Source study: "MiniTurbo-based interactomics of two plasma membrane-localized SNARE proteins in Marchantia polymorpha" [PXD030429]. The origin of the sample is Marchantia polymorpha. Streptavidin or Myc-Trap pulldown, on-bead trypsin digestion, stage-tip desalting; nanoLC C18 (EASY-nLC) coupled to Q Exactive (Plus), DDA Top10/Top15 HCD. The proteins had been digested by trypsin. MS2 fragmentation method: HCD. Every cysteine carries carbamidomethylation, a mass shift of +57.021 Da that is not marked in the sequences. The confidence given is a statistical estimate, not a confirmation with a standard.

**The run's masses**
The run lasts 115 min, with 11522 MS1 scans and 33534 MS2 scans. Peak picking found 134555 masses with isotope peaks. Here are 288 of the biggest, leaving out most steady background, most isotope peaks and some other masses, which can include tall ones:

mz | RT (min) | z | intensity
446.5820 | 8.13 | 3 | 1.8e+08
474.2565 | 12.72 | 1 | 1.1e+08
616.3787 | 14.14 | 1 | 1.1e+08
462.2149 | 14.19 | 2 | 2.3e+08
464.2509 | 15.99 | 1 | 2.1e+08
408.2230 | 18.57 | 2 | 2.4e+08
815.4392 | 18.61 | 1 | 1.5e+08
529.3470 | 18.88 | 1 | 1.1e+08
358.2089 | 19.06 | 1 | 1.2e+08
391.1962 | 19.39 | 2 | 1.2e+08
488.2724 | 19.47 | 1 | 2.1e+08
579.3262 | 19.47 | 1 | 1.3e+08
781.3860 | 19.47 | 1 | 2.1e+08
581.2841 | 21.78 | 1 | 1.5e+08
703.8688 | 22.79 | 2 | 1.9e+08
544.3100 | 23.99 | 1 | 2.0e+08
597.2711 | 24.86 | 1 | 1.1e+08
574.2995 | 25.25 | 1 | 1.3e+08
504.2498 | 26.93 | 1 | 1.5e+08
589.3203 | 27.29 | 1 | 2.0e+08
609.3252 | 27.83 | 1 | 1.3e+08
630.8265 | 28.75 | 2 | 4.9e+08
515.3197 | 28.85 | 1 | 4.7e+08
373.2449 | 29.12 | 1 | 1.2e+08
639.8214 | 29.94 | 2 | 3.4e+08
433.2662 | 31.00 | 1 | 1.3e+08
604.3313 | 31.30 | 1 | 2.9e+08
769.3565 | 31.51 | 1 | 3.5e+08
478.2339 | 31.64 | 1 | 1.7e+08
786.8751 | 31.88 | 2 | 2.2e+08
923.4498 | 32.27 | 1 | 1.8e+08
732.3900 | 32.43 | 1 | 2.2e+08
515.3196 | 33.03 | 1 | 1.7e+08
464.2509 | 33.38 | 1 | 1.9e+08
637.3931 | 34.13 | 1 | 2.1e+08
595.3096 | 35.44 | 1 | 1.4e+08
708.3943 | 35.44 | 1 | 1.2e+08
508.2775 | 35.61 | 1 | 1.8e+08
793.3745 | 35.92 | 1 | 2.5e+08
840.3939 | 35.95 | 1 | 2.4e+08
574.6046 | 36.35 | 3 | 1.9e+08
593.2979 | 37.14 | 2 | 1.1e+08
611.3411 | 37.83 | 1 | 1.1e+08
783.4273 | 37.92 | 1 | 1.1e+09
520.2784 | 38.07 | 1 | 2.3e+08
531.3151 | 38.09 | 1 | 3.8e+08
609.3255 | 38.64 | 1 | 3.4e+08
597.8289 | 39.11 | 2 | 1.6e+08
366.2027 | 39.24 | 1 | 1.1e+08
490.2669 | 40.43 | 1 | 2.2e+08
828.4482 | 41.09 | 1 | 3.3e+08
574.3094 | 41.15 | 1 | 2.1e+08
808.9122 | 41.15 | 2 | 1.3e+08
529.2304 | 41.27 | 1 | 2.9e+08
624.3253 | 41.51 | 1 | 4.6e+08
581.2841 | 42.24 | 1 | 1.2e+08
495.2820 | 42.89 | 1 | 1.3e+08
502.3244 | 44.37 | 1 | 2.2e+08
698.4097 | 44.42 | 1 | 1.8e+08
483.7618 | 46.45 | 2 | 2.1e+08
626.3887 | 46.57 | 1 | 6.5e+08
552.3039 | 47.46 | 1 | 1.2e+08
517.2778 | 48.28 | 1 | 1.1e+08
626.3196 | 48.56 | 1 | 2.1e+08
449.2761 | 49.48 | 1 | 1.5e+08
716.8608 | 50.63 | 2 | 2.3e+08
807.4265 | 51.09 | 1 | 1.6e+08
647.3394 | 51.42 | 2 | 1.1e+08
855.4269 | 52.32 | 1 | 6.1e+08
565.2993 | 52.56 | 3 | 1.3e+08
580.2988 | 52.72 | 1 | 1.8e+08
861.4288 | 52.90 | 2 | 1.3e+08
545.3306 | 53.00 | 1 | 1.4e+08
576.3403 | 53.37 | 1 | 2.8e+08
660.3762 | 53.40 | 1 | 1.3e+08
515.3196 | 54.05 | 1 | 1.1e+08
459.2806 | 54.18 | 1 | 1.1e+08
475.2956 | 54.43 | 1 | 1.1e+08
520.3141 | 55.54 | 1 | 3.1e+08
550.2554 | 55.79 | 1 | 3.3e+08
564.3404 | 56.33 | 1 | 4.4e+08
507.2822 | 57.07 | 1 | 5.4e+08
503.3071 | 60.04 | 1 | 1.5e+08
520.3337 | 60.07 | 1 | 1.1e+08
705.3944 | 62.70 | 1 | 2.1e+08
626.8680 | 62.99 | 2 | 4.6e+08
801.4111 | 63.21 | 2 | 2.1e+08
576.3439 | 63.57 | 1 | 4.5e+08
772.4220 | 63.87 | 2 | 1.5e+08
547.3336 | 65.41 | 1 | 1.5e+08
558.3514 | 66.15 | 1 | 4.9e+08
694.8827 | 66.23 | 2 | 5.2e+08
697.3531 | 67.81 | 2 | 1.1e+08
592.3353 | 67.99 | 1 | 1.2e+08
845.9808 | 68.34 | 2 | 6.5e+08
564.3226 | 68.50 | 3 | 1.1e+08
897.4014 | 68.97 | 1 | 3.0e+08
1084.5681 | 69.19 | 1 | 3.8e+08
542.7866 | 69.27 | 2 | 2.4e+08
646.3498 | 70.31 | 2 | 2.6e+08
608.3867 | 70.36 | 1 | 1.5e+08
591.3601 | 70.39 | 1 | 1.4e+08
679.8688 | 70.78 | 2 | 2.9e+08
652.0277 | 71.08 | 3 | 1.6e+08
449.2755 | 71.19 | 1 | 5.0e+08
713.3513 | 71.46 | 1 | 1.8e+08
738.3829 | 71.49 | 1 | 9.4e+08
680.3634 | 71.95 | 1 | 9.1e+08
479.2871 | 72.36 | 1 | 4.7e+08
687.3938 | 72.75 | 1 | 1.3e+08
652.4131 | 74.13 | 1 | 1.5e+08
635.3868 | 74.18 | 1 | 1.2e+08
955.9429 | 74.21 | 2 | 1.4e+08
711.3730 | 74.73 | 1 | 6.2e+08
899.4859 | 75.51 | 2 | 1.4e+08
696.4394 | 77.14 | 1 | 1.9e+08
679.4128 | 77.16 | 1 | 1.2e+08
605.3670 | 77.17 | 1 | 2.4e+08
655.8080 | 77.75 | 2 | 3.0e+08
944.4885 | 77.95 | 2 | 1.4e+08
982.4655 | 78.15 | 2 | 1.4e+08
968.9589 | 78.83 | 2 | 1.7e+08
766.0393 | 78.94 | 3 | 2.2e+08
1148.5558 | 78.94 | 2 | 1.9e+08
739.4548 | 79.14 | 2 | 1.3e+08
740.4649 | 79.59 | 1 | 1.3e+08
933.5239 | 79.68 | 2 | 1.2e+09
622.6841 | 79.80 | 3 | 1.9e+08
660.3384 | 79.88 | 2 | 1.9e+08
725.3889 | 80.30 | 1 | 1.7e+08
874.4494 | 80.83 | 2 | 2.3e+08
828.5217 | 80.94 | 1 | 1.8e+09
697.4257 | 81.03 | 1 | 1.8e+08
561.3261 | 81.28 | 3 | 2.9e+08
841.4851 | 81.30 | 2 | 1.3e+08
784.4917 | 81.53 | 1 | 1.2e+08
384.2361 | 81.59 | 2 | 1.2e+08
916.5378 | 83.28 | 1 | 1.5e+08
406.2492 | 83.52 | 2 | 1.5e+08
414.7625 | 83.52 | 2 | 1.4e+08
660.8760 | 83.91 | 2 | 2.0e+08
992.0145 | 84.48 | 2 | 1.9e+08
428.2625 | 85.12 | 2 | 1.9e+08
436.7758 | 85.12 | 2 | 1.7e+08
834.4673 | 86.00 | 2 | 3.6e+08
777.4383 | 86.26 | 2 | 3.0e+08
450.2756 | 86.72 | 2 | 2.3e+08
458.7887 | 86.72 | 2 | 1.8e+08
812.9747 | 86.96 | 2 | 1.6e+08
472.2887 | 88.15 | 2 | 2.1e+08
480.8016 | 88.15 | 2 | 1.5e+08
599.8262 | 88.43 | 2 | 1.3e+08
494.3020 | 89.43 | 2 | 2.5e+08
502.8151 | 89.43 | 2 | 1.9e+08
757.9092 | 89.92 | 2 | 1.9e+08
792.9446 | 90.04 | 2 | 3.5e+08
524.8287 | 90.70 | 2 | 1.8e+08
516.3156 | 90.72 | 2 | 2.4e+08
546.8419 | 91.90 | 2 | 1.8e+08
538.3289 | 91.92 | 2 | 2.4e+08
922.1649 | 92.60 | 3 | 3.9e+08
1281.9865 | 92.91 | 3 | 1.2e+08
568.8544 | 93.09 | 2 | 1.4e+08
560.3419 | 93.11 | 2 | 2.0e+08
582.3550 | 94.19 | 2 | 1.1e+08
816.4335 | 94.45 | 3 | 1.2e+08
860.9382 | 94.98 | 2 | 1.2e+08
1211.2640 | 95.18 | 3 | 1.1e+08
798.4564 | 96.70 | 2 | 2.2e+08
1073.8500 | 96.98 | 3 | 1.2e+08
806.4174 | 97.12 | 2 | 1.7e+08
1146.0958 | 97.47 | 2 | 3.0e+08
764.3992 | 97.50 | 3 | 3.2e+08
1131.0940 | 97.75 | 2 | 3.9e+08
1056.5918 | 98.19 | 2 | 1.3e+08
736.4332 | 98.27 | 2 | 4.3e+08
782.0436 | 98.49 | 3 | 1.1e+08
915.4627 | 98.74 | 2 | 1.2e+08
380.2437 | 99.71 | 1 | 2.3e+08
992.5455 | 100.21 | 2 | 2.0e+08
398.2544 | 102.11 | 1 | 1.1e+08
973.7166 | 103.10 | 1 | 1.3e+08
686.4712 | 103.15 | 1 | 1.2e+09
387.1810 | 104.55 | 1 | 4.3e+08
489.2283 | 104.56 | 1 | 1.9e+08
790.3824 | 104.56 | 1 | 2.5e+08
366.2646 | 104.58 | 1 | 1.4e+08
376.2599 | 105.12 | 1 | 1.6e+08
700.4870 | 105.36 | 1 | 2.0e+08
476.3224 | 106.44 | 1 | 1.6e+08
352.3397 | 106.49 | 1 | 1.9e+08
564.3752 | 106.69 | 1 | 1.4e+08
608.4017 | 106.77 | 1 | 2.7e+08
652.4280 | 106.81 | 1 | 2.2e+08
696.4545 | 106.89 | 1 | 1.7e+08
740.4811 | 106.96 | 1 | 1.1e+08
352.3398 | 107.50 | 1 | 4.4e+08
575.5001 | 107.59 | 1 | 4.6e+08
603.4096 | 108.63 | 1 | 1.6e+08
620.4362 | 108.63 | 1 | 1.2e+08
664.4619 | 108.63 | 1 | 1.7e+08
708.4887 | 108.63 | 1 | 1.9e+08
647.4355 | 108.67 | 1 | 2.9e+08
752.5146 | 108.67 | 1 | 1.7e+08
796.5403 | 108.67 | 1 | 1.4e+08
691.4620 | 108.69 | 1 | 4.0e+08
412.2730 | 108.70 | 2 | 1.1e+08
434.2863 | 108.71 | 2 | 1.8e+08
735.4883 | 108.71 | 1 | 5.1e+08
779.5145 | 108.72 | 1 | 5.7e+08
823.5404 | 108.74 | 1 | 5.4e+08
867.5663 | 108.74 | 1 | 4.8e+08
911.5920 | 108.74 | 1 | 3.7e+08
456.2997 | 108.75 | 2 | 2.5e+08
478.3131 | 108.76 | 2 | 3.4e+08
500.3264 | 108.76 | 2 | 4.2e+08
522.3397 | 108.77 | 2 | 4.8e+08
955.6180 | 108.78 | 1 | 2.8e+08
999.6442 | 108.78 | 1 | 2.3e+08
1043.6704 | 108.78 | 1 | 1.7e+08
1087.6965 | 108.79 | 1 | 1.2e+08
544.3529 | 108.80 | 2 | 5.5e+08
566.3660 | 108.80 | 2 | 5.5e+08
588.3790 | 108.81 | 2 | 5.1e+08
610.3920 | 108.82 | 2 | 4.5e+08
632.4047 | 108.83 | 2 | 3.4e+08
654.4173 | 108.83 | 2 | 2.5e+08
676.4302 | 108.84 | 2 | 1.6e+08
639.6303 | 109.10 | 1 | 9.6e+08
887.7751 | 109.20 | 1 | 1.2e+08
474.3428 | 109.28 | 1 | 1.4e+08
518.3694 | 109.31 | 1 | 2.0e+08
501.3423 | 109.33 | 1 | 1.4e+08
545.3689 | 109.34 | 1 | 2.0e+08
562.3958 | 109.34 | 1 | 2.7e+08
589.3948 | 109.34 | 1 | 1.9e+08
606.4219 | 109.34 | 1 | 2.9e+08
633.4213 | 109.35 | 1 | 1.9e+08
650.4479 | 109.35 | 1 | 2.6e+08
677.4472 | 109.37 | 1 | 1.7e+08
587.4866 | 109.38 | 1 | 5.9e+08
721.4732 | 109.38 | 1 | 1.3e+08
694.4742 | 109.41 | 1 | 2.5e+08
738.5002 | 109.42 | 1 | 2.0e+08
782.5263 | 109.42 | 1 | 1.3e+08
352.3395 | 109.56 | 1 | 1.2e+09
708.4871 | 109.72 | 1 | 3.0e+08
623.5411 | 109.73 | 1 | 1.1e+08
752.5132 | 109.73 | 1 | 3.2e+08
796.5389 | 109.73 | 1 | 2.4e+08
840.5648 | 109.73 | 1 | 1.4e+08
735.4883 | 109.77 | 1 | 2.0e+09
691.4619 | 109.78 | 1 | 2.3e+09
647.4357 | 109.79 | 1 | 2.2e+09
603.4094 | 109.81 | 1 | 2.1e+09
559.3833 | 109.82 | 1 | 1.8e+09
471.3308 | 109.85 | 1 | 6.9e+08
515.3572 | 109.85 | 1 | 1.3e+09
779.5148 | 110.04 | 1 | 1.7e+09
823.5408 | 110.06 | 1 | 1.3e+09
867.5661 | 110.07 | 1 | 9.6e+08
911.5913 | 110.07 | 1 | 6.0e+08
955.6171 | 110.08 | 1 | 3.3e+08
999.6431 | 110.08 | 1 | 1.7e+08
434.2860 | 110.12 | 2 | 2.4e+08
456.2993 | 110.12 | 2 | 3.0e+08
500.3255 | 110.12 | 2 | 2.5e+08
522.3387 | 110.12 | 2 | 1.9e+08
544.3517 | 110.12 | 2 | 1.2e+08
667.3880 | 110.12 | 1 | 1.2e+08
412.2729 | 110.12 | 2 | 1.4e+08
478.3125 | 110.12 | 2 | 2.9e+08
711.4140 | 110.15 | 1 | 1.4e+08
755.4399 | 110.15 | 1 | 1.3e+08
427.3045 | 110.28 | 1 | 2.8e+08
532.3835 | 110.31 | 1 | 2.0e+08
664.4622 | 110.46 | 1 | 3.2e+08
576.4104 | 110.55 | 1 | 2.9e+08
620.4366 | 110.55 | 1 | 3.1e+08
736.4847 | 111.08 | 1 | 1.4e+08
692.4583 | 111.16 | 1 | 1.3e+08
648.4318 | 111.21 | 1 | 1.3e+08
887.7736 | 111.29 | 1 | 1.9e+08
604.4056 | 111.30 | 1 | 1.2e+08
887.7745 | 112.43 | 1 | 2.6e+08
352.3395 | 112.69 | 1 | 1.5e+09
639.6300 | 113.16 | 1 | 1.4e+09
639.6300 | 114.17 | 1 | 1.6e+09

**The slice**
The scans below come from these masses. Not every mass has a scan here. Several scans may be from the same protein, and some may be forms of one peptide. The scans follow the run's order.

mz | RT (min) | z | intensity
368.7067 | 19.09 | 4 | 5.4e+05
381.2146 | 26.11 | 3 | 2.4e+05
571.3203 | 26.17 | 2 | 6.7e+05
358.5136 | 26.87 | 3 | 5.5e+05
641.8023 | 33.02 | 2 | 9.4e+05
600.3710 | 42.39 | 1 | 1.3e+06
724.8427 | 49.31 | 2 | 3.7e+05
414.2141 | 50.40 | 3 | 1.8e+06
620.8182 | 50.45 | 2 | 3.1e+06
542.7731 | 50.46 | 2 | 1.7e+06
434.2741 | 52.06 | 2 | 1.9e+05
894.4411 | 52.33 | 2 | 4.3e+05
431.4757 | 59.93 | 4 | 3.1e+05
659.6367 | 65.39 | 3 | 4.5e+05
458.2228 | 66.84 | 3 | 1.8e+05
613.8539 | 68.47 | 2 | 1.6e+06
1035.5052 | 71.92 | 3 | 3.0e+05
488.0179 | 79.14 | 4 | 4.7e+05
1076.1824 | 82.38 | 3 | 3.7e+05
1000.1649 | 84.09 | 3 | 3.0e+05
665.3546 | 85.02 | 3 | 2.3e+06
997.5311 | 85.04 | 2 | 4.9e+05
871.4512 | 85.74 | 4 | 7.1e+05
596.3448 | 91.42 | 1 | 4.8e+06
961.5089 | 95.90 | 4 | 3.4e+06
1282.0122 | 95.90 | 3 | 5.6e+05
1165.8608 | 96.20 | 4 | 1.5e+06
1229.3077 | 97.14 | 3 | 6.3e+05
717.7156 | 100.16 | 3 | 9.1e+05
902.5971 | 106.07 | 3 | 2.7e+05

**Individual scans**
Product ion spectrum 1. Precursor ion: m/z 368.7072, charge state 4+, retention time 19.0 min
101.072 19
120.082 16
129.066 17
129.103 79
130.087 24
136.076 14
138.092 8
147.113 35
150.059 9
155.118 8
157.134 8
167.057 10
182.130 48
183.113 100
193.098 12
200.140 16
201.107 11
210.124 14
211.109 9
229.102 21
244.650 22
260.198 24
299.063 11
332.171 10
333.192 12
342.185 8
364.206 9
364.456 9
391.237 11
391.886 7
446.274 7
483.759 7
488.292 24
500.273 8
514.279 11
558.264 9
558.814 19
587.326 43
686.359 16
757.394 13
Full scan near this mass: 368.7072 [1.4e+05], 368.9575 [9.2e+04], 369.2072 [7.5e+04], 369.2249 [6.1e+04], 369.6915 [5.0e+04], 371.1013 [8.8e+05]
Assignment: QVAGGGRTEKPMLK - 0.90
From: Ribosomal protein L2 C-terminal domain-containing protein (AXG93_3114s1150, A0A176WA27)
Peak annotations:
101.072: a_1
129.103: y_1-H2O
130.087: y_1-NH3
147.113: y_1
200.140: a_2
210.124: b_2-H2O
211.109: b_2-NH3
244.650: y_4(2+)
260.198: y_2
342.185: internal-PML
364.206: parent-H2O(4+)
364.456: parent-NH3(4+)
391.237: y_3
391.886: y_11(3+)
483.759: b_10-H2O(2+)
488.292: y_4
558.814: y_10(2+)
587.326: y_11(2+)

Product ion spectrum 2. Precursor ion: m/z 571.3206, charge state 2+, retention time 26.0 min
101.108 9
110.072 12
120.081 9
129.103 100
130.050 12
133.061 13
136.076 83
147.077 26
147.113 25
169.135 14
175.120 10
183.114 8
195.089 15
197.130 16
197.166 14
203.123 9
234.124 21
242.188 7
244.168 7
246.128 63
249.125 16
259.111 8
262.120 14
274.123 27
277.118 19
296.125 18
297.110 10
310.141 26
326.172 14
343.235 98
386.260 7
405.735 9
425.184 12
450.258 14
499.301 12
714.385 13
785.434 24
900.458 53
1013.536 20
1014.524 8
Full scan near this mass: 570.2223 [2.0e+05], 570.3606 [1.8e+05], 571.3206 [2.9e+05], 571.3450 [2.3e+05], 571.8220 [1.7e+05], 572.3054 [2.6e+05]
Assignment: KIDASQPNLR - 0.99
From: MOSC domain-containing protein (Mp_4g08920, A0AAF6B7X2)
Peak annotations:
101.108: a_1
175.120: y_1
242.188: b_2
499.301: y_4
714.385: y_6
785.434: y_7
900.458: y_8
1013.536: y_9

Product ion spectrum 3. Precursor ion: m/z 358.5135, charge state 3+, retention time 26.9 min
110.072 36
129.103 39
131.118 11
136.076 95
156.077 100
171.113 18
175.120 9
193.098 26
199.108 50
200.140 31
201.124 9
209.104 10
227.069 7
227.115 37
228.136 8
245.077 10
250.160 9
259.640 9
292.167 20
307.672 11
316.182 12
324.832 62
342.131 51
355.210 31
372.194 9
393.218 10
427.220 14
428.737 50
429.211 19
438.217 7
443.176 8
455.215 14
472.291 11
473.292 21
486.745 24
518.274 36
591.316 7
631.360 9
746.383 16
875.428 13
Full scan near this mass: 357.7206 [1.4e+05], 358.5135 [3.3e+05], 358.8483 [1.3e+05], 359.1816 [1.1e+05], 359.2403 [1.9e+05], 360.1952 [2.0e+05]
Assignment: TEDPLNWAK - 0.55; other - 0.45
From: Phenylalanine ammonia-lyase (Mp_4g03590, A0AAF6B5X0), if the peptide is right
Peak annotations:
129.103: y_1-H2O
200.140: y_2-H2O
201.124: y_2-NH3
259.640: y_4(2+)
307.672: y_5-NH3(2+)
316.182: y_5(2+)
324.832: y_8(3+)
443.176: b_4
486.745: y_8(2+)
518.274: y_4
631.360: y_5

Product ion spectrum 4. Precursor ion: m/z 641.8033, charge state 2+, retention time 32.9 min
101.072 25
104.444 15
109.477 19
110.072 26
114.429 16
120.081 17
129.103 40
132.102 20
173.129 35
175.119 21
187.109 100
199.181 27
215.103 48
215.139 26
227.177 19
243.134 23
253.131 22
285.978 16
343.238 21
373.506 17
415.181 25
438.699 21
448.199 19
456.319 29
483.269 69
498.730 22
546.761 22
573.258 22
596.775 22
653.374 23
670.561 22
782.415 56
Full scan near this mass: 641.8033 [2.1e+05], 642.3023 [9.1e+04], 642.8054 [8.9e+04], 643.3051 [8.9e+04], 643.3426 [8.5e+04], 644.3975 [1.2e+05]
Assignment: unknown

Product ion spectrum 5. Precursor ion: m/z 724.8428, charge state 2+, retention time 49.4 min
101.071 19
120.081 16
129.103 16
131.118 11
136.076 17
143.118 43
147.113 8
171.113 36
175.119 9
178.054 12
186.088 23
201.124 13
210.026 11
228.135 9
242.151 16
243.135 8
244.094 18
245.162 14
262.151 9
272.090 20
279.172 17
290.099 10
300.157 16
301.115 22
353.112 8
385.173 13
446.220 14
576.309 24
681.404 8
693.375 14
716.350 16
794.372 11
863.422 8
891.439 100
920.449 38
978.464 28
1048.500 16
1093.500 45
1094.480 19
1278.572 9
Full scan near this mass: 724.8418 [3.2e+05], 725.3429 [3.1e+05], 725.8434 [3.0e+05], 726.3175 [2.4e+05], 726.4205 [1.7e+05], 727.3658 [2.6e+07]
Assignment: GLGQDSPSMSNLSR - 0.99
From: Growth-regulating factor (MARPO_1350s0001, A0A2R6VY15)
Peak annotations:
101.071: imm Q
143.118: a_2
171.113: b_2
175.119: y_1
186.088: internal-GQ
201.124: internal-LS
228.135: b_3
244.094: internal-QD
262.151: y_2
301.115: internal-GQD
446.220: y_8(2+)
576.309: y_5
891.439: y_8
978.464: y_9
1093.500: y_10
1278.572: y_12

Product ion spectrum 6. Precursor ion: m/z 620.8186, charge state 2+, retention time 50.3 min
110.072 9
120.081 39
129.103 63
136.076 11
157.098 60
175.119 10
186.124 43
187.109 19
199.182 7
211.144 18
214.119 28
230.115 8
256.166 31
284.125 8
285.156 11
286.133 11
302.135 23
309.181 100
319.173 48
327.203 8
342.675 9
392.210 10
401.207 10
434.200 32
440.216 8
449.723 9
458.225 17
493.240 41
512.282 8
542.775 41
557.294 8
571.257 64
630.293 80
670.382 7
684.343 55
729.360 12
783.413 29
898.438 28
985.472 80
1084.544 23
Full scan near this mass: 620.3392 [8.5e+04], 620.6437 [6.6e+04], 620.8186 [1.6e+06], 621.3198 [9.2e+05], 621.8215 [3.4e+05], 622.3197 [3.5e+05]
Assignment: GVVSDVIHDSGR - 0.99
From: Ribosomal protein L2 C-terminal domain-containing protein (AXG93_3114s1150, A0A176WA27)
Peak annotations:
110.072: imm H
129.103: a_2
157.098: b_2
175.119: y_1
187.109: internal-VS
256.166: b_3
284.125: internal-VSD-H2O
302.135: internal-VSD
319.173: y_3
342.675: y_6(2+)
392.210: y_7(2+)
401.207: internal-VVSD
434.200: y_4
440.216: b_5-H2O
449.723: y_8(2+)
458.225: b_5
493.240: y_9(2+)
542.775: y_10(2+)
557.294: b_6
571.257: y_5
670.382: b_7
684.343: y_6
783.413: y_7
898.438: y_8
985.472: y_9
1084.544: y_10
Probably mixed in: NVANLVPPCEK/2 at m/z 620.82, with b_2 214.119, b_3 285.156, b_5 512.282, y_5 630.293, y_6 729.360

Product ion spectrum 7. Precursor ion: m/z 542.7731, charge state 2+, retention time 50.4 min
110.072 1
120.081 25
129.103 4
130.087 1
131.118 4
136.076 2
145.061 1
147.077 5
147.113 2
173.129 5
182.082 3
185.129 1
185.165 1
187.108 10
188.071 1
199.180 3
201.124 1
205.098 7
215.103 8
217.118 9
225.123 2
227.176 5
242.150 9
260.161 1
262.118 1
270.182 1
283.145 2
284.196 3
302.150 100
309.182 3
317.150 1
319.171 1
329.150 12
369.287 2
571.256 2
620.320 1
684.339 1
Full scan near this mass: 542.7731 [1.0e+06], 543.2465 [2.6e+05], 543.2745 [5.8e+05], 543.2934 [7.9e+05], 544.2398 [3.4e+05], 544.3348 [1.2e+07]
Assignment: VSDVIHDSGR - 0.40; other - 0.60
From: Ribosomal protein L2 C-terminal domain-containing protein (AXG93_3114s1150, A0A176WA27), if the peptide is right
Peak annotations:
110.072: imm H
145.061: internal-SG
187.108: b_2
215.103: internal-DV
302.150: y_3-NH3
319.171: y_3
571.256: y_5
684.339: y_6

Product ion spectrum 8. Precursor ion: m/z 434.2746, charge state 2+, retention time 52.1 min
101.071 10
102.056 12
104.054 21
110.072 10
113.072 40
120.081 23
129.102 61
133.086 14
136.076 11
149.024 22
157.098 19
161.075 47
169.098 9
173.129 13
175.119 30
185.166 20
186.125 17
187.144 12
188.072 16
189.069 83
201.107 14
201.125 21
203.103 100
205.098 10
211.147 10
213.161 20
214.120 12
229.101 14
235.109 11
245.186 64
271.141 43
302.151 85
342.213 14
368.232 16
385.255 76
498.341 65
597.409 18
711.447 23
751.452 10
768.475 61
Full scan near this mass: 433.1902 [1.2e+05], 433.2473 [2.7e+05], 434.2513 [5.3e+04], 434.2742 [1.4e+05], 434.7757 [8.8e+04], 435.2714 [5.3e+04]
Assignment: VGNVLPLR - 0.99
From: Ribosomal protein L2 C-terminal domain-containing protein (AXG93_3114s1150, A0A176WA27)
Peak annotations:
129.102: a_2
157.098: b_2
175.119: y_1
271.141: b_3
368.232: y_3-NH3
385.255: y_3
498.341: y_4
597.409: y_5
711.447: y_6
751.452: y_7-NH3
768.475: y_7

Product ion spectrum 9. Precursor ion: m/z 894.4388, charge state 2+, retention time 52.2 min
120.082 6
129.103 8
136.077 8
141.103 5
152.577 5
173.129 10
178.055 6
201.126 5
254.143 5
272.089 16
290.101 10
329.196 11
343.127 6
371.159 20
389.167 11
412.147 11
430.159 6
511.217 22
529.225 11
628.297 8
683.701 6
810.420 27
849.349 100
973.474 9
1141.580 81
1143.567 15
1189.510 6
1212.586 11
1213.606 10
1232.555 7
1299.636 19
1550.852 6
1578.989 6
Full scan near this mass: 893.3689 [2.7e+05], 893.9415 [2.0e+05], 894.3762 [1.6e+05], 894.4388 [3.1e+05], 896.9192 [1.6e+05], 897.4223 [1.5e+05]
Assignment: SDSVVSAPAYPGAQQPGR at M+1 - 0.90
From: Growth-regulating factor (MARPO_1350s0001, A0A2R6VY15)
Peak annotations:
136.077: imm Y
272.089: b_3-H2O
290.101: b_3
329.196: y_3
371.159: b_4-H2O
389.167: b_4
628.297: b_7-H2O
810.420: y_8
973.474: y_9
1141.580: y_11
1299.636: y_13

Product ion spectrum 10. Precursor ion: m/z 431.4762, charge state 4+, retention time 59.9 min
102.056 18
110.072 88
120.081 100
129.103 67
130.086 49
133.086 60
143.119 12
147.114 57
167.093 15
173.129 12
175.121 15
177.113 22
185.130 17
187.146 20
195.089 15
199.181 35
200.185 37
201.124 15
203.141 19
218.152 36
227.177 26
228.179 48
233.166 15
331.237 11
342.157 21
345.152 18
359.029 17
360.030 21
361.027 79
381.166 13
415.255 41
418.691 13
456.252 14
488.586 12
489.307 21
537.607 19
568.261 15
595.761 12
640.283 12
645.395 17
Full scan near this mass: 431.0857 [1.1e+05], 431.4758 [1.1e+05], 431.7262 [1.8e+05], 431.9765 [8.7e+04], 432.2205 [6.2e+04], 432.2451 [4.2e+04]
Assignment: LFGHEIDHEGVSALAK - 0.90
From: Uncharacterized protein (AXG93_673s1190, A0A176WKU7)
Peak annotations:
102.056: imm E
110.072: imm H
120.081: imm F
129.103: y_1-H2O
130.086: y_1-NH3
147.114: y_1
201.124: y_2-NH3
218.152: y_2
233.166: a_2
331.237: y_3
342.157: internal-FGH
456.252: y_9(2+)
489.307: y_5
568.261: b_10(2+)
645.395: y_7

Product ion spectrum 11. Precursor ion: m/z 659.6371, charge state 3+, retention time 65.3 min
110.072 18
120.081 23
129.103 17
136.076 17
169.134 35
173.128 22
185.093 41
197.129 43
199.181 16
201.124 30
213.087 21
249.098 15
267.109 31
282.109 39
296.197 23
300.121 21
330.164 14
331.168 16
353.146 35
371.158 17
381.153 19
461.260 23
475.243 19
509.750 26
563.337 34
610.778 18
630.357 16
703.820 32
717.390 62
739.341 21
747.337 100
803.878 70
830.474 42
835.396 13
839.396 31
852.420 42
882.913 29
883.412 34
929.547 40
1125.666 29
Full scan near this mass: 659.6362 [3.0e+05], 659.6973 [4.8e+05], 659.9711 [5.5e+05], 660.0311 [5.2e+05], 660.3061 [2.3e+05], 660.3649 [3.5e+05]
Assignment: DPSALSWSDVEEERSNR - 0.99
From: Growth-regulating factor (MARPO_1350s0001, A0A2R6VY15)
Peak annotations:
173.128: internal-LS-CO
185.093: a_2
201.124: internal-LS
213.087: b_2
282.109: b_3-H2O
300.121: b_3
353.146: b_4-H2O
371.158: b_4
509.750: y_8(2+)
610.778: y_10(2+)
703.820: y_11(2+)
739.341: b_7-H2O
747.337: y_12(2+)
803.878: y_13(2+)
839.396: y_14(2+)
882.913: y_15(2+)
883.412: y_15(2+) M+1
Probably mixed in: EHNITSGIPVVISTERPK/3 at m/z 659.70, with b_2 267.109, b_3 381.153, y_5 630.357, y_6 717.390, y_7 830.474, b_8 852.420, y_8 929.547, y_10 1125.666

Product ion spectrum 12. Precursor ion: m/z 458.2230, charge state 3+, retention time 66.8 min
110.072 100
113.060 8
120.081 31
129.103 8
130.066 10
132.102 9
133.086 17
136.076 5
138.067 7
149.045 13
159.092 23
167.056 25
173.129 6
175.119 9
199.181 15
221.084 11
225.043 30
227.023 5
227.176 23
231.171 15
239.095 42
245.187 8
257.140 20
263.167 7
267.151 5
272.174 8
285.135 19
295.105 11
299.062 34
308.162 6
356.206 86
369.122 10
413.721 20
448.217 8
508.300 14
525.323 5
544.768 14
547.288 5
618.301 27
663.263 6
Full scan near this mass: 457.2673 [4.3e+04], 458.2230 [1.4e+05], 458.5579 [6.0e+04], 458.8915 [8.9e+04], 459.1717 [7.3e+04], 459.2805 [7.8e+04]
Assignment: HFFDDWPRPR - 0.99
From: Growth-regulating factor (MARPO_1350s0001, A0A2R6VY15)
Peak annotations:
110.072: imm H
120.081: imm F
159.092: imm W
175.119: y_1
257.140: a_2
263.167: y_4(2+)
272.174: y_2
285.135: b_2
356.206: y_5(2+)
413.721: y_6(2+)
508.300: y_4-NH3
525.323: y_4
544.768: y_8(2+)
618.301: y_9(2+)

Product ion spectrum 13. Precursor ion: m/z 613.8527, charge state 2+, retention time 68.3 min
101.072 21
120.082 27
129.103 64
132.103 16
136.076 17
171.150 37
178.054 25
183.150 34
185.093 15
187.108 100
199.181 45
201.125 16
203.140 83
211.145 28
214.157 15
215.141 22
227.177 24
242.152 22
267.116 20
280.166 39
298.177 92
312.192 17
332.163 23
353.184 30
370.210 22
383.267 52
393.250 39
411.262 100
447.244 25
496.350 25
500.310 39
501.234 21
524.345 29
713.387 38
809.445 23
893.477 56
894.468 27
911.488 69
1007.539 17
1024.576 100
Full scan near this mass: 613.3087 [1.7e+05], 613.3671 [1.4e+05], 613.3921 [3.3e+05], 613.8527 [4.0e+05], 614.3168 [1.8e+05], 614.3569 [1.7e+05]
Assignment: IKNEIDPTLIA - 0.70; other - 0.30
From: ATP synthase delta chain, chloroplastic (AXG93_1356s1050, A0A176WST2), if the peptide is right
Peak annotations:
203.140: y_2
312.192: internal-PTL
447.244: b_8-H2O(2+)
713.387: b_6
893.477: b_8-H2O
894.468: b_8-NH3
911.488: b_8
1007.539: b_9-NH3
1024.576: b_9

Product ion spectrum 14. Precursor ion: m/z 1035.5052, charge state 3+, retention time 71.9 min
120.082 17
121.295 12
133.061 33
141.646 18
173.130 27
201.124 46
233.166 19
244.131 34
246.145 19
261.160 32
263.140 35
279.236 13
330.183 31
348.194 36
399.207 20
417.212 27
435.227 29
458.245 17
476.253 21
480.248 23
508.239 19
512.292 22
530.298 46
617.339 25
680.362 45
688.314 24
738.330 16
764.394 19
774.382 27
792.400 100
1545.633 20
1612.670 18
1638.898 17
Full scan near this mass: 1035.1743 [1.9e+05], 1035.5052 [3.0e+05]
Assignment: no confident match

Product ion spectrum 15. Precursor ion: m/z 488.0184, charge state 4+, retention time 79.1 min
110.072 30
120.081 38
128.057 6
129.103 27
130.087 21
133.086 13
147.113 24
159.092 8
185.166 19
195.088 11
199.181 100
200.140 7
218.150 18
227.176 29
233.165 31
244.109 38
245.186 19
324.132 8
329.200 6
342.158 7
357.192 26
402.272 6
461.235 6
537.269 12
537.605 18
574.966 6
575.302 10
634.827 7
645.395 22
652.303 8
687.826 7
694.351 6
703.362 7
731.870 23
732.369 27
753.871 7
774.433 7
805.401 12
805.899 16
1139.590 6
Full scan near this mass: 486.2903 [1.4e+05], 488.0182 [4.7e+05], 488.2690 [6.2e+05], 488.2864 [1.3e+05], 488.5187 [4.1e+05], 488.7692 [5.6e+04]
Compared with scan 10, this peptide measures about 226.17 Da heavier. The peaks in common include scan 10's y_1, y_2 and y_7.
Assignment: LLLFGHEIDHEGVSALAK - 0.99
From: Uncharacterized protein (AXG93_673s1190, A0A176WKU7)
Peak annotations:
110.072: imm H
120.081: imm F
129.103: y_1-H2O
130.087: y_1-NH3
147.113: y_1
195.088: internal-GH
199.181: a_2
200.140: y_2-H2O
218.150: y_2
227.176: b_2
324.132: internal-GHE
342.158: internal-FGH
402.272: y_4
537.269: y_15(3+)
537.605: y_15(3+) M+1
574.966: y_16(3+)
575.302: y_16(3+) M+1
634.827: y_12(2+)
645.395: y_7
694.351: y_13-H2O(2+)
703.362: y_13(2+)
731.870: y_14(2+)
732.369: y_14(2+) M+1
774.433: y_8
805.401: y_15(2+)
805.899: y_15(2+) M+1

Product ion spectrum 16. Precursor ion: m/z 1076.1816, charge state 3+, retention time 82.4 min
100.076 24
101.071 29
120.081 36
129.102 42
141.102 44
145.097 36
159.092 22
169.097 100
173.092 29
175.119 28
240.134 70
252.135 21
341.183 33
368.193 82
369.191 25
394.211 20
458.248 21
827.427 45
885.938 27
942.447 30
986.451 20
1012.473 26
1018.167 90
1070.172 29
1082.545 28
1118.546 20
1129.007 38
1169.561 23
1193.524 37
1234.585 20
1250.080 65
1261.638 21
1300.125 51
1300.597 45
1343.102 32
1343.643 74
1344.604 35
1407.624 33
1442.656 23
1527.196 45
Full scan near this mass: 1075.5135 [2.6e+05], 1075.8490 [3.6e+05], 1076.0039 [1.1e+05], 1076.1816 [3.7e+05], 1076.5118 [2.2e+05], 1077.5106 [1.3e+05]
Assignment: ATPAAQSVLEEEDDDGRGTLSPAWAAQPWR at M+2 - 0.85; other - 0.15
From: Uncharacterized protein (AXG93_673s1190, A0A176WKU7)
Peak annotations:
101.071: imm Q
145.097: a_2
159.092: imm W
173.092: b_2
175.119: y_1
240.134: internal-PAA
252.135: b_3-H2O
341.183: b_4
394.211: b_5-H2O
458.248: y_3
827.427: y_15(2+)
942.447: y_17(2+)
1082.545: y_9
1129.007: y_20(2+)
1169.561: y_10
1193.524: y_21(2+)
1250.080: y_22(2+)
1343.102: y_24(2+)
1442.656: y_26(2+)

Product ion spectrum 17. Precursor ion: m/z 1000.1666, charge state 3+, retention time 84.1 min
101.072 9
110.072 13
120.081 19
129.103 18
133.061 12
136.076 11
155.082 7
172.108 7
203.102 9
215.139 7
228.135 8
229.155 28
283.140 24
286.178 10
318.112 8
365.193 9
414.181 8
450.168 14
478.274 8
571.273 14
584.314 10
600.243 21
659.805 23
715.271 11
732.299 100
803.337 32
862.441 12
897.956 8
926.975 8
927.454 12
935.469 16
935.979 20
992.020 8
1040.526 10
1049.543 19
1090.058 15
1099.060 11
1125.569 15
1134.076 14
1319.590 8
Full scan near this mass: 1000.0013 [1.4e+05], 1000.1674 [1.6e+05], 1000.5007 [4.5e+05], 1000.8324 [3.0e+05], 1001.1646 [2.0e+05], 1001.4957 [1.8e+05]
Assignment: QVHIIQAELHDELQSAGLNVAPGQMGEN - 0.90
From: MOSC domain-containing protein (Mp_4g08920, A0AAF6B7X2)
Peak annotations:
101.072: a_1
110.072: imm H
133.061: y_1
155.082: internal-PG
228.135: b_2
283.140: internal-PGQ
318.112: internal-MGE
365.193: b_3
414.181: internal-PGQM
450.168: y_4
478.274: b_4
600.243: internal-PGQMGE
715.271: y_7-NH3
732.299: y_7
803.337: y_8
862.441: b_15-H2O(2+)
897.956: b_16-H2O(2+)
926.975: b_17-NH3(2+)
935.469: b_17(2+)
992.020: b_18(2+)
1040.526: b_19-NH3(2+)
1090.058: b_20-NH3(2+)
1125.569: b_21-NH3(2+)

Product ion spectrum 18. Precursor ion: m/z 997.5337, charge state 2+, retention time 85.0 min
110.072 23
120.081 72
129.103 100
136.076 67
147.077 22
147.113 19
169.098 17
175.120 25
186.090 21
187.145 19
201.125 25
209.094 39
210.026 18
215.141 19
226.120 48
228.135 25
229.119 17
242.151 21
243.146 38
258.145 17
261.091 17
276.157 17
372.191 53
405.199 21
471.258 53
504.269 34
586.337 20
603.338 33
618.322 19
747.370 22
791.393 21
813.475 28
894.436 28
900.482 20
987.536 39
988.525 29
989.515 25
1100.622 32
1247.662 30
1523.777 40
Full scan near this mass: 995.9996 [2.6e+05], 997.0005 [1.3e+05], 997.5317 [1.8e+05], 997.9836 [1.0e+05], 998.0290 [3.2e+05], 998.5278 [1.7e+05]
Assignment: NKEVFEFLSSPIVVEEK - 0.90
From: ATP synthase delta chain, chloroplastic (AXG93_1356s1050, A0A176WST2)
Peak annotations:
120.081: imm F
129.103: y_1-H2O
147.113: y_1
201.125: internal-LS
226.120: b_2-NH3
229.119: internal-EV
243.146: b_2
258.145: y_2-H2O
276.157: y_2
372.191: b_3
405.199: y_3
471.258: b_4
504.269: y_4
603.338: y_5
618.322: b_5
747.370: b_6
813.475: y_7
894.436: b_7
987.536: y_9
988.525: parent-H2O(2+)
989.515: b_8-H2O
1100.622: y_10

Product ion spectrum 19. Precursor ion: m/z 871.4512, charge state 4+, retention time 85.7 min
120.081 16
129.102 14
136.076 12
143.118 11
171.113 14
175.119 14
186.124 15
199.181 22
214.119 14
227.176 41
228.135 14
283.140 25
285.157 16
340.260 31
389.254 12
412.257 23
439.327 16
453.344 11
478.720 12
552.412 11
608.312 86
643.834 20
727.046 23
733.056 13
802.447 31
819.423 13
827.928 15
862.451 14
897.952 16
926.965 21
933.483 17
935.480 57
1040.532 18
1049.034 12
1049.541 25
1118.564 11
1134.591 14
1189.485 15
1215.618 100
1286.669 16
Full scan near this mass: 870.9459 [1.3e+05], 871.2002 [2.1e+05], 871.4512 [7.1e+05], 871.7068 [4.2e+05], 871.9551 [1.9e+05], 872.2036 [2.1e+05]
Assignment: QVHIIQAELHDELQSAGLN(deam)VAPGQMGENITIR - 0.65; QVHIIQAELHDELQSAGLNVAPGQMGENITIR at M+1 - 0.25
The extra dalton could be deamidation or an isotope peak.
From: MOSC domain-containing protein (Mp_4g08920, A0AAF6B7X2)
Peak annotations (top candidate):
143.118: internal-GL-CO
171.113: internal-GL
175.119: y_1
186.124: y_3-H2O(2+)
199.181: internal-II-CO
227.176: internal-II
228.135: b_2
283.140: internal-PGQ
389.254: y_3
608.312: y_11(2+)
643.834: y_12(2+)
733.056: b_20(3+)
802.447: y_7
819.423: b_14-NH3(2+)
827.928: b_14(2+)
862.451: b_15-H2O(2+)
897.952: b_16-H2O(2+)
926.965: b_17-NH3(2+)
933.483: y_8
935.480: b_17(2+)
1040.532: b_19-H2O(2+)
1049.541: b_19(2+)
1118.564: y_10
1134.591: b_21(2+)
1215.618: y_11
1286.669: y_12

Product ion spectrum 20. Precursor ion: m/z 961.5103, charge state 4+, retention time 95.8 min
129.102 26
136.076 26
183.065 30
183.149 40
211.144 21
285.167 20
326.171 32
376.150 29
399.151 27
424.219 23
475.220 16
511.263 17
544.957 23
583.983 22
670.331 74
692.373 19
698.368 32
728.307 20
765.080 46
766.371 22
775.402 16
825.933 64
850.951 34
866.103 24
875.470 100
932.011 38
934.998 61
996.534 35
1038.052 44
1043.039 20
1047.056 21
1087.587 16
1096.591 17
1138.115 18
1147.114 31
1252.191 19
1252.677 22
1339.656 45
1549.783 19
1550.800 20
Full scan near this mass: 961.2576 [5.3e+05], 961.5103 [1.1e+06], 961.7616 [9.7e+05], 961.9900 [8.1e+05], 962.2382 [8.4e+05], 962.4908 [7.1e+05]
Assignment: RQPEGPKPGFVLGESAVLETVTPIPYDVVNDLKGGY at M+1 - 0.90
From: 60S ribosomal protein L21 (AXG93_3893s1150, A0A176WA97)
Peak annotations:
136.076: imm Y
183.149: internal-PI-CO
211.144: internal-PI
285.167: b_2
376.150: internal-PYD
424.219: y_4
475.220: internal-PYDV
511.263: b_4
583.983: b_17(3+)
670.331: y_12(2+)
698.368: b_20(3+)
765.080: b_22(3+)
766.371: y_7
775.402: y_14(2+)
825.933: b_16(2+)
875.470: b_17(2+)
932.011: b_18(2+)
996.534: b_19(2+)
1038.052: b_20-H2O(2+)
1047.056: b_20(2+)
1087.587: b_21-H2O(2+)
1096.591: b_21(2+)
1138.115: b_22-H2O(2+)
1147.114: b_22(2+)
1252.191: b_24(2+)
1339.656: y_12
1549.783: y_14

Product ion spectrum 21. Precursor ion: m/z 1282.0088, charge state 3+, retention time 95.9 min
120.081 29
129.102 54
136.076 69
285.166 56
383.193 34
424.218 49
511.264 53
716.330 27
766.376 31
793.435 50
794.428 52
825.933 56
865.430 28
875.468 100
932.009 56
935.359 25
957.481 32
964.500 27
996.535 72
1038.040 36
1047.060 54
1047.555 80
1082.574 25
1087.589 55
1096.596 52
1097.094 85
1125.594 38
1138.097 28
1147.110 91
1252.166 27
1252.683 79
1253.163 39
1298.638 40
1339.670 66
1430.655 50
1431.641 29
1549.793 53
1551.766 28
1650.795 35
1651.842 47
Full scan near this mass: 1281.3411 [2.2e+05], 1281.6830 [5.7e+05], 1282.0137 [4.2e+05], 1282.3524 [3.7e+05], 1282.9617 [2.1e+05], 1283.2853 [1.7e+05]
Assignment: RQPEGPKPGFVLGESAVLETVTPIPYDVVNDLKGGY at M+2 - 0.85; other - 0.15
From: 60S ribosomal protein L21 (AXG93_3893s1150, A0A176WA97)
Peak annotations:
120.081: imm F
136.076: imm Y
285.166: b_2
424.218: y_4
511.264: b_4
766.376: y_7
793.435: b_7
825.933: b_16(2+)
865.430: y_8
875.468: b_17(2+)
932.009: b_18(2+)
964.500: y_9
996.535: b_19(2+)
1038.040: b_20-H2O(2+)
1047.060: b_20(2+)
1047.555: b_20(2+) M+1
1087.589: b_21-H2O(2+)
1096.596: b_21(2+)
1097.094: b_21(2+) M+1
1138.097: b_22-H2O(2+)
1147.110: b_22(2+)
1252.166: b_24(2+)
1339.670: y_12
1549.793: y_14

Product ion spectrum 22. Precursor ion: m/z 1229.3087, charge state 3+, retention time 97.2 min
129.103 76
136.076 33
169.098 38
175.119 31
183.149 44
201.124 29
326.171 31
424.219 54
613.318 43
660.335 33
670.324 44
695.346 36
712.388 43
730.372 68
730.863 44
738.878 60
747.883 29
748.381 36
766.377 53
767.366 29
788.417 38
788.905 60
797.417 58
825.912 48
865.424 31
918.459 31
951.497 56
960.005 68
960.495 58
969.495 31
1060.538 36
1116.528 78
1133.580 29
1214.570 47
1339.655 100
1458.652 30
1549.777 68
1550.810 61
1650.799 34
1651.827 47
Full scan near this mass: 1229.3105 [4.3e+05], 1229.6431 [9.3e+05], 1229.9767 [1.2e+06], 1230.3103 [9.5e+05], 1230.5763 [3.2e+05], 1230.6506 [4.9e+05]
Assignment: QPEGPKPGFVLGESAVLETVTPIPYDVVNDLKGGY - 0.60; other - 0.40
From: 60S ribosomal protein L21 (AXG93_3893s1150, A0A176WA97), if the peptide is right
Peak annotations:
136.076: imm Y
201.124: internal-TV
424.219: y_4
660.335: b_13-NH3(2+)
670.324: y_12(2+)
738.878: b_15-H2O(2+)
747.883: b_15(2+)
748.381: b_15(2+) M+1
766.377: y_7
788.417: b_16-H2O(2+)
788.905: b_16-NH3(2+)
797.417: b_16(2+)
825.912: y_15(2+)
865.424: y_8
960.005: b_19-H2O(2+)
960.495: b_19-NH3(2+)
1060.538: b_21-NH3(2+)
1133.580: b_11-NH3
1339.655: y_12
1549.777: y_14

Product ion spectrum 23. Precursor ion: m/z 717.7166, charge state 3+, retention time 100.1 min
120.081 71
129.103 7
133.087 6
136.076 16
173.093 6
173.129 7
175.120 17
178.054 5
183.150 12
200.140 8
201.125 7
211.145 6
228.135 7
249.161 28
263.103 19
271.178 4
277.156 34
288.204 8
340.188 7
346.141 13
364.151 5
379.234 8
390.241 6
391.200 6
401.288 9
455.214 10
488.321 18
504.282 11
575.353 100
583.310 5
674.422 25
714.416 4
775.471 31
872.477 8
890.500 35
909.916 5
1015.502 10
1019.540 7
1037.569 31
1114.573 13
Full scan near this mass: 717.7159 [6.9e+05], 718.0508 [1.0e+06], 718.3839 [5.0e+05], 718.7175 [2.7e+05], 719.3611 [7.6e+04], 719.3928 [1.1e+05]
Assignment: LYLNPIEDGVFDTVSSILR - 0.99
From: Uncharacterized protein (AXG93_673s1190, A0A176WKU7)
Peak annotations:
120.081: imm F
136.076: imm Y
173.129: internal-TV-CO
175.120: y_1
183.150: internal-PI-CO
200.140: internal-LN-CO
201.125: internal-TV
211.145: internal-PI
228.135: internal-LN
249.161: a_2
263.103: internal-FD
271.178: y_2-NH3
277.156: b_2
288.204: y_2
340.188: internal-PIE
346.141: internal-FDT-H2O
364.151: internal-FDT
379.234: y_7-H2O(2+)
390.241: b_3
391.200: internal-YLN
401.288: y_3
455.214: internal-PIED
488.321: y_4
504.282: b_4
575.353: y_5
674.422: y_6
714.416: b_6
775.471: y_7
890.500: y_8
1019.540: y_18(2+)
1037.569: y_9
1114.573: b_10

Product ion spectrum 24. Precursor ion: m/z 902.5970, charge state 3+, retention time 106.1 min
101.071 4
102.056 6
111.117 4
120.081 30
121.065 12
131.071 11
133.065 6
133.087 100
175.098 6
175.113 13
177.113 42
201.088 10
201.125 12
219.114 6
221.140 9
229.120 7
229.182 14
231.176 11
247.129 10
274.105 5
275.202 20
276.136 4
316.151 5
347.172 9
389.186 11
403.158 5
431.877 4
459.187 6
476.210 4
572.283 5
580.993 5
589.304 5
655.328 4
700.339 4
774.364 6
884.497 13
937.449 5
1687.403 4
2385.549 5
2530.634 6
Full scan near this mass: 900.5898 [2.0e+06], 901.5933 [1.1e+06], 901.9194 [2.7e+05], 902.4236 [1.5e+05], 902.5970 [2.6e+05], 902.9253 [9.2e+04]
Assignment: unidentified

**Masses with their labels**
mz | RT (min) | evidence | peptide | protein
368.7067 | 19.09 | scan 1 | QVAGGGRTEKPMLK | Ribosomal protein L2 C-terminal domain-containing protein (A0A176WA27)
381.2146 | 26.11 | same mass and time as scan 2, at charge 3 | KIDASQPNLR | MOSC domain-containing protein (A0AAF6B7X2)
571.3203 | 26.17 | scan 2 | KIDASQPNLR | MOSC domain-containing protein (A0AAF6B7X2)
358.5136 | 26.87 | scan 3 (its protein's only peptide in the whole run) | TEDPLNWAK (uncertain) | Phenylalanine ammonia-lyase (A0AAF6B5X0), if the peptide is right (rests on one peptide)
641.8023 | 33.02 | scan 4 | unlabelled | -
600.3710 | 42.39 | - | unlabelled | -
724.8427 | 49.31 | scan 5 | GLGQDSPSMSNLSR | Growth-regulating factor (A0A2R6VY15)
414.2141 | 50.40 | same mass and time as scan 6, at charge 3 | GVVSDVIHDSGR | Ribosomal protein L2 C-terminal domain-containing protein (A0A176WA27)
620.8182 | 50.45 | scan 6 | GVVSDVIHDSGR | Ribosomal protein L2 C-terminal domain-containing protein (A0A176WA27)
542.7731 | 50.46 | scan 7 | VSDVIHDSGR (only a guess) | Ribosomal protein L2 C-terminal domain-containing protein (A0A176WA27), if the peptide is right
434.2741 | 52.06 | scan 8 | VGNVLPLR | Ribosomal protein L2 C-terminal domain-containing protein (A0A176WA27)
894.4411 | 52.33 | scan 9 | SDSVVSAPAYPGAQQPGR at M+1 | Growth-regulating factor (A0A2R6VY15)
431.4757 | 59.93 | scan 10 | LFGHEIDHEGVSALAK | Uncharacterized protein (A0A176WKU7)
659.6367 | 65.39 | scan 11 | DPSALSWSDVEEERSNR | Growth-regulating factor (A0A2R6VY15)
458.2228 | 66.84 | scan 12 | HFFDDWPRPR | Growth-regulating factor (A0A2R6VY15)
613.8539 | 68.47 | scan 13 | IKNEIDPTLIA (uncertain) | ATP synthase delta chain, chloroplastic (A0A176WST2), if the peptide is right
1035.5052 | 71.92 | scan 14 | unlabelled | -
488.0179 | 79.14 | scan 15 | LLLFGHEIDHEGVSALAK | Uncharacterized protein (A0A176WKU7)
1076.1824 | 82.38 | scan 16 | ATPAAQSVLEEEDDDGRGTLSPAWAAQPWR at M+2 | Uncharacterized protein (A0A176WKU7)
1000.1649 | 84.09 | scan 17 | QVHIIQAELHDELQSAGLNVAPGQMGEN | MOSC domain-containing protein (A0AAF6B7X2)
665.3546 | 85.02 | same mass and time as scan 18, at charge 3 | NKEVFEFLSSPIVVEEK | ATP synthase delta chain, chloroplastic (A0A176WST2)
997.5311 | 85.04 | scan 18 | NKEVFEFLSSPIVVEEK | ATP synthase delta chain, chloroplastic (A0A176WST2)
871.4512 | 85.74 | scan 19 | QVHIIQAELHDELQSAGLN(deam)VAPGQMGENITIR (uncertain) | MOSC domain-containing protein (A0AAF6B7X2)
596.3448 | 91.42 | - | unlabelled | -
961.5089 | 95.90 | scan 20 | RQPEGPKPGFVLGESAVLETVTPIPYDVVNDLKGGY at M+1 | 60S ribosomal protein L21 (A0A176WA97)
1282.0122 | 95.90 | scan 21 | RQPEGPKPGFVLGESAVLETVTPIPYDVVNDLKGGY at M+2 | 60S ribosomal protein L21 (A0A176WA97)
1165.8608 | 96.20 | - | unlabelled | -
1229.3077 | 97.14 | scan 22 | QPEGPKPGFVLGESAVLETVTPIPYDVVNDLKGGY (uncertain) | 60S ribosomal protein L21 (A0A176WA97), if the peptide is right
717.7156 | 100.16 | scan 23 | LYLNPIEDGVFDTVSSILR | Uncharacterized protein (A0A176WKU7)
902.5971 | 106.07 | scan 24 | unlabelled | -

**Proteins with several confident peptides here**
- Scans 1, 6 and 8: 3 peptides of Ribosomal protein L2 C-terminal domain-containing protein (AXG93_3114s1150, A0A176WA27). These scans cover residues 43-54, 98-105 and 168-181 of its 260 residues. Scan 7 may belong here too.
- Scans 2, 17 and 19: 3 peptides of MOSC domain-containing protein (Mp_4g08920, A0AAF6B7X2). These scans cover residues 49-90 of its 180 residues.
- Scans 5, 9, 11 and 12: 4 peptides of Growth-regulating factor (MARPO_1350s0001, A0A2R6VY15). These scans cover residues 156-173, 477-490 and 581-607 of its 788 residues.
- Scans 10, 15, 16 and 23: 4 peptides of Uncharacterized protein (AXG93_673s1190, A0A176WKU7). These scans cover residues 47-76, 238-256 and 449-466 of its 645 residues.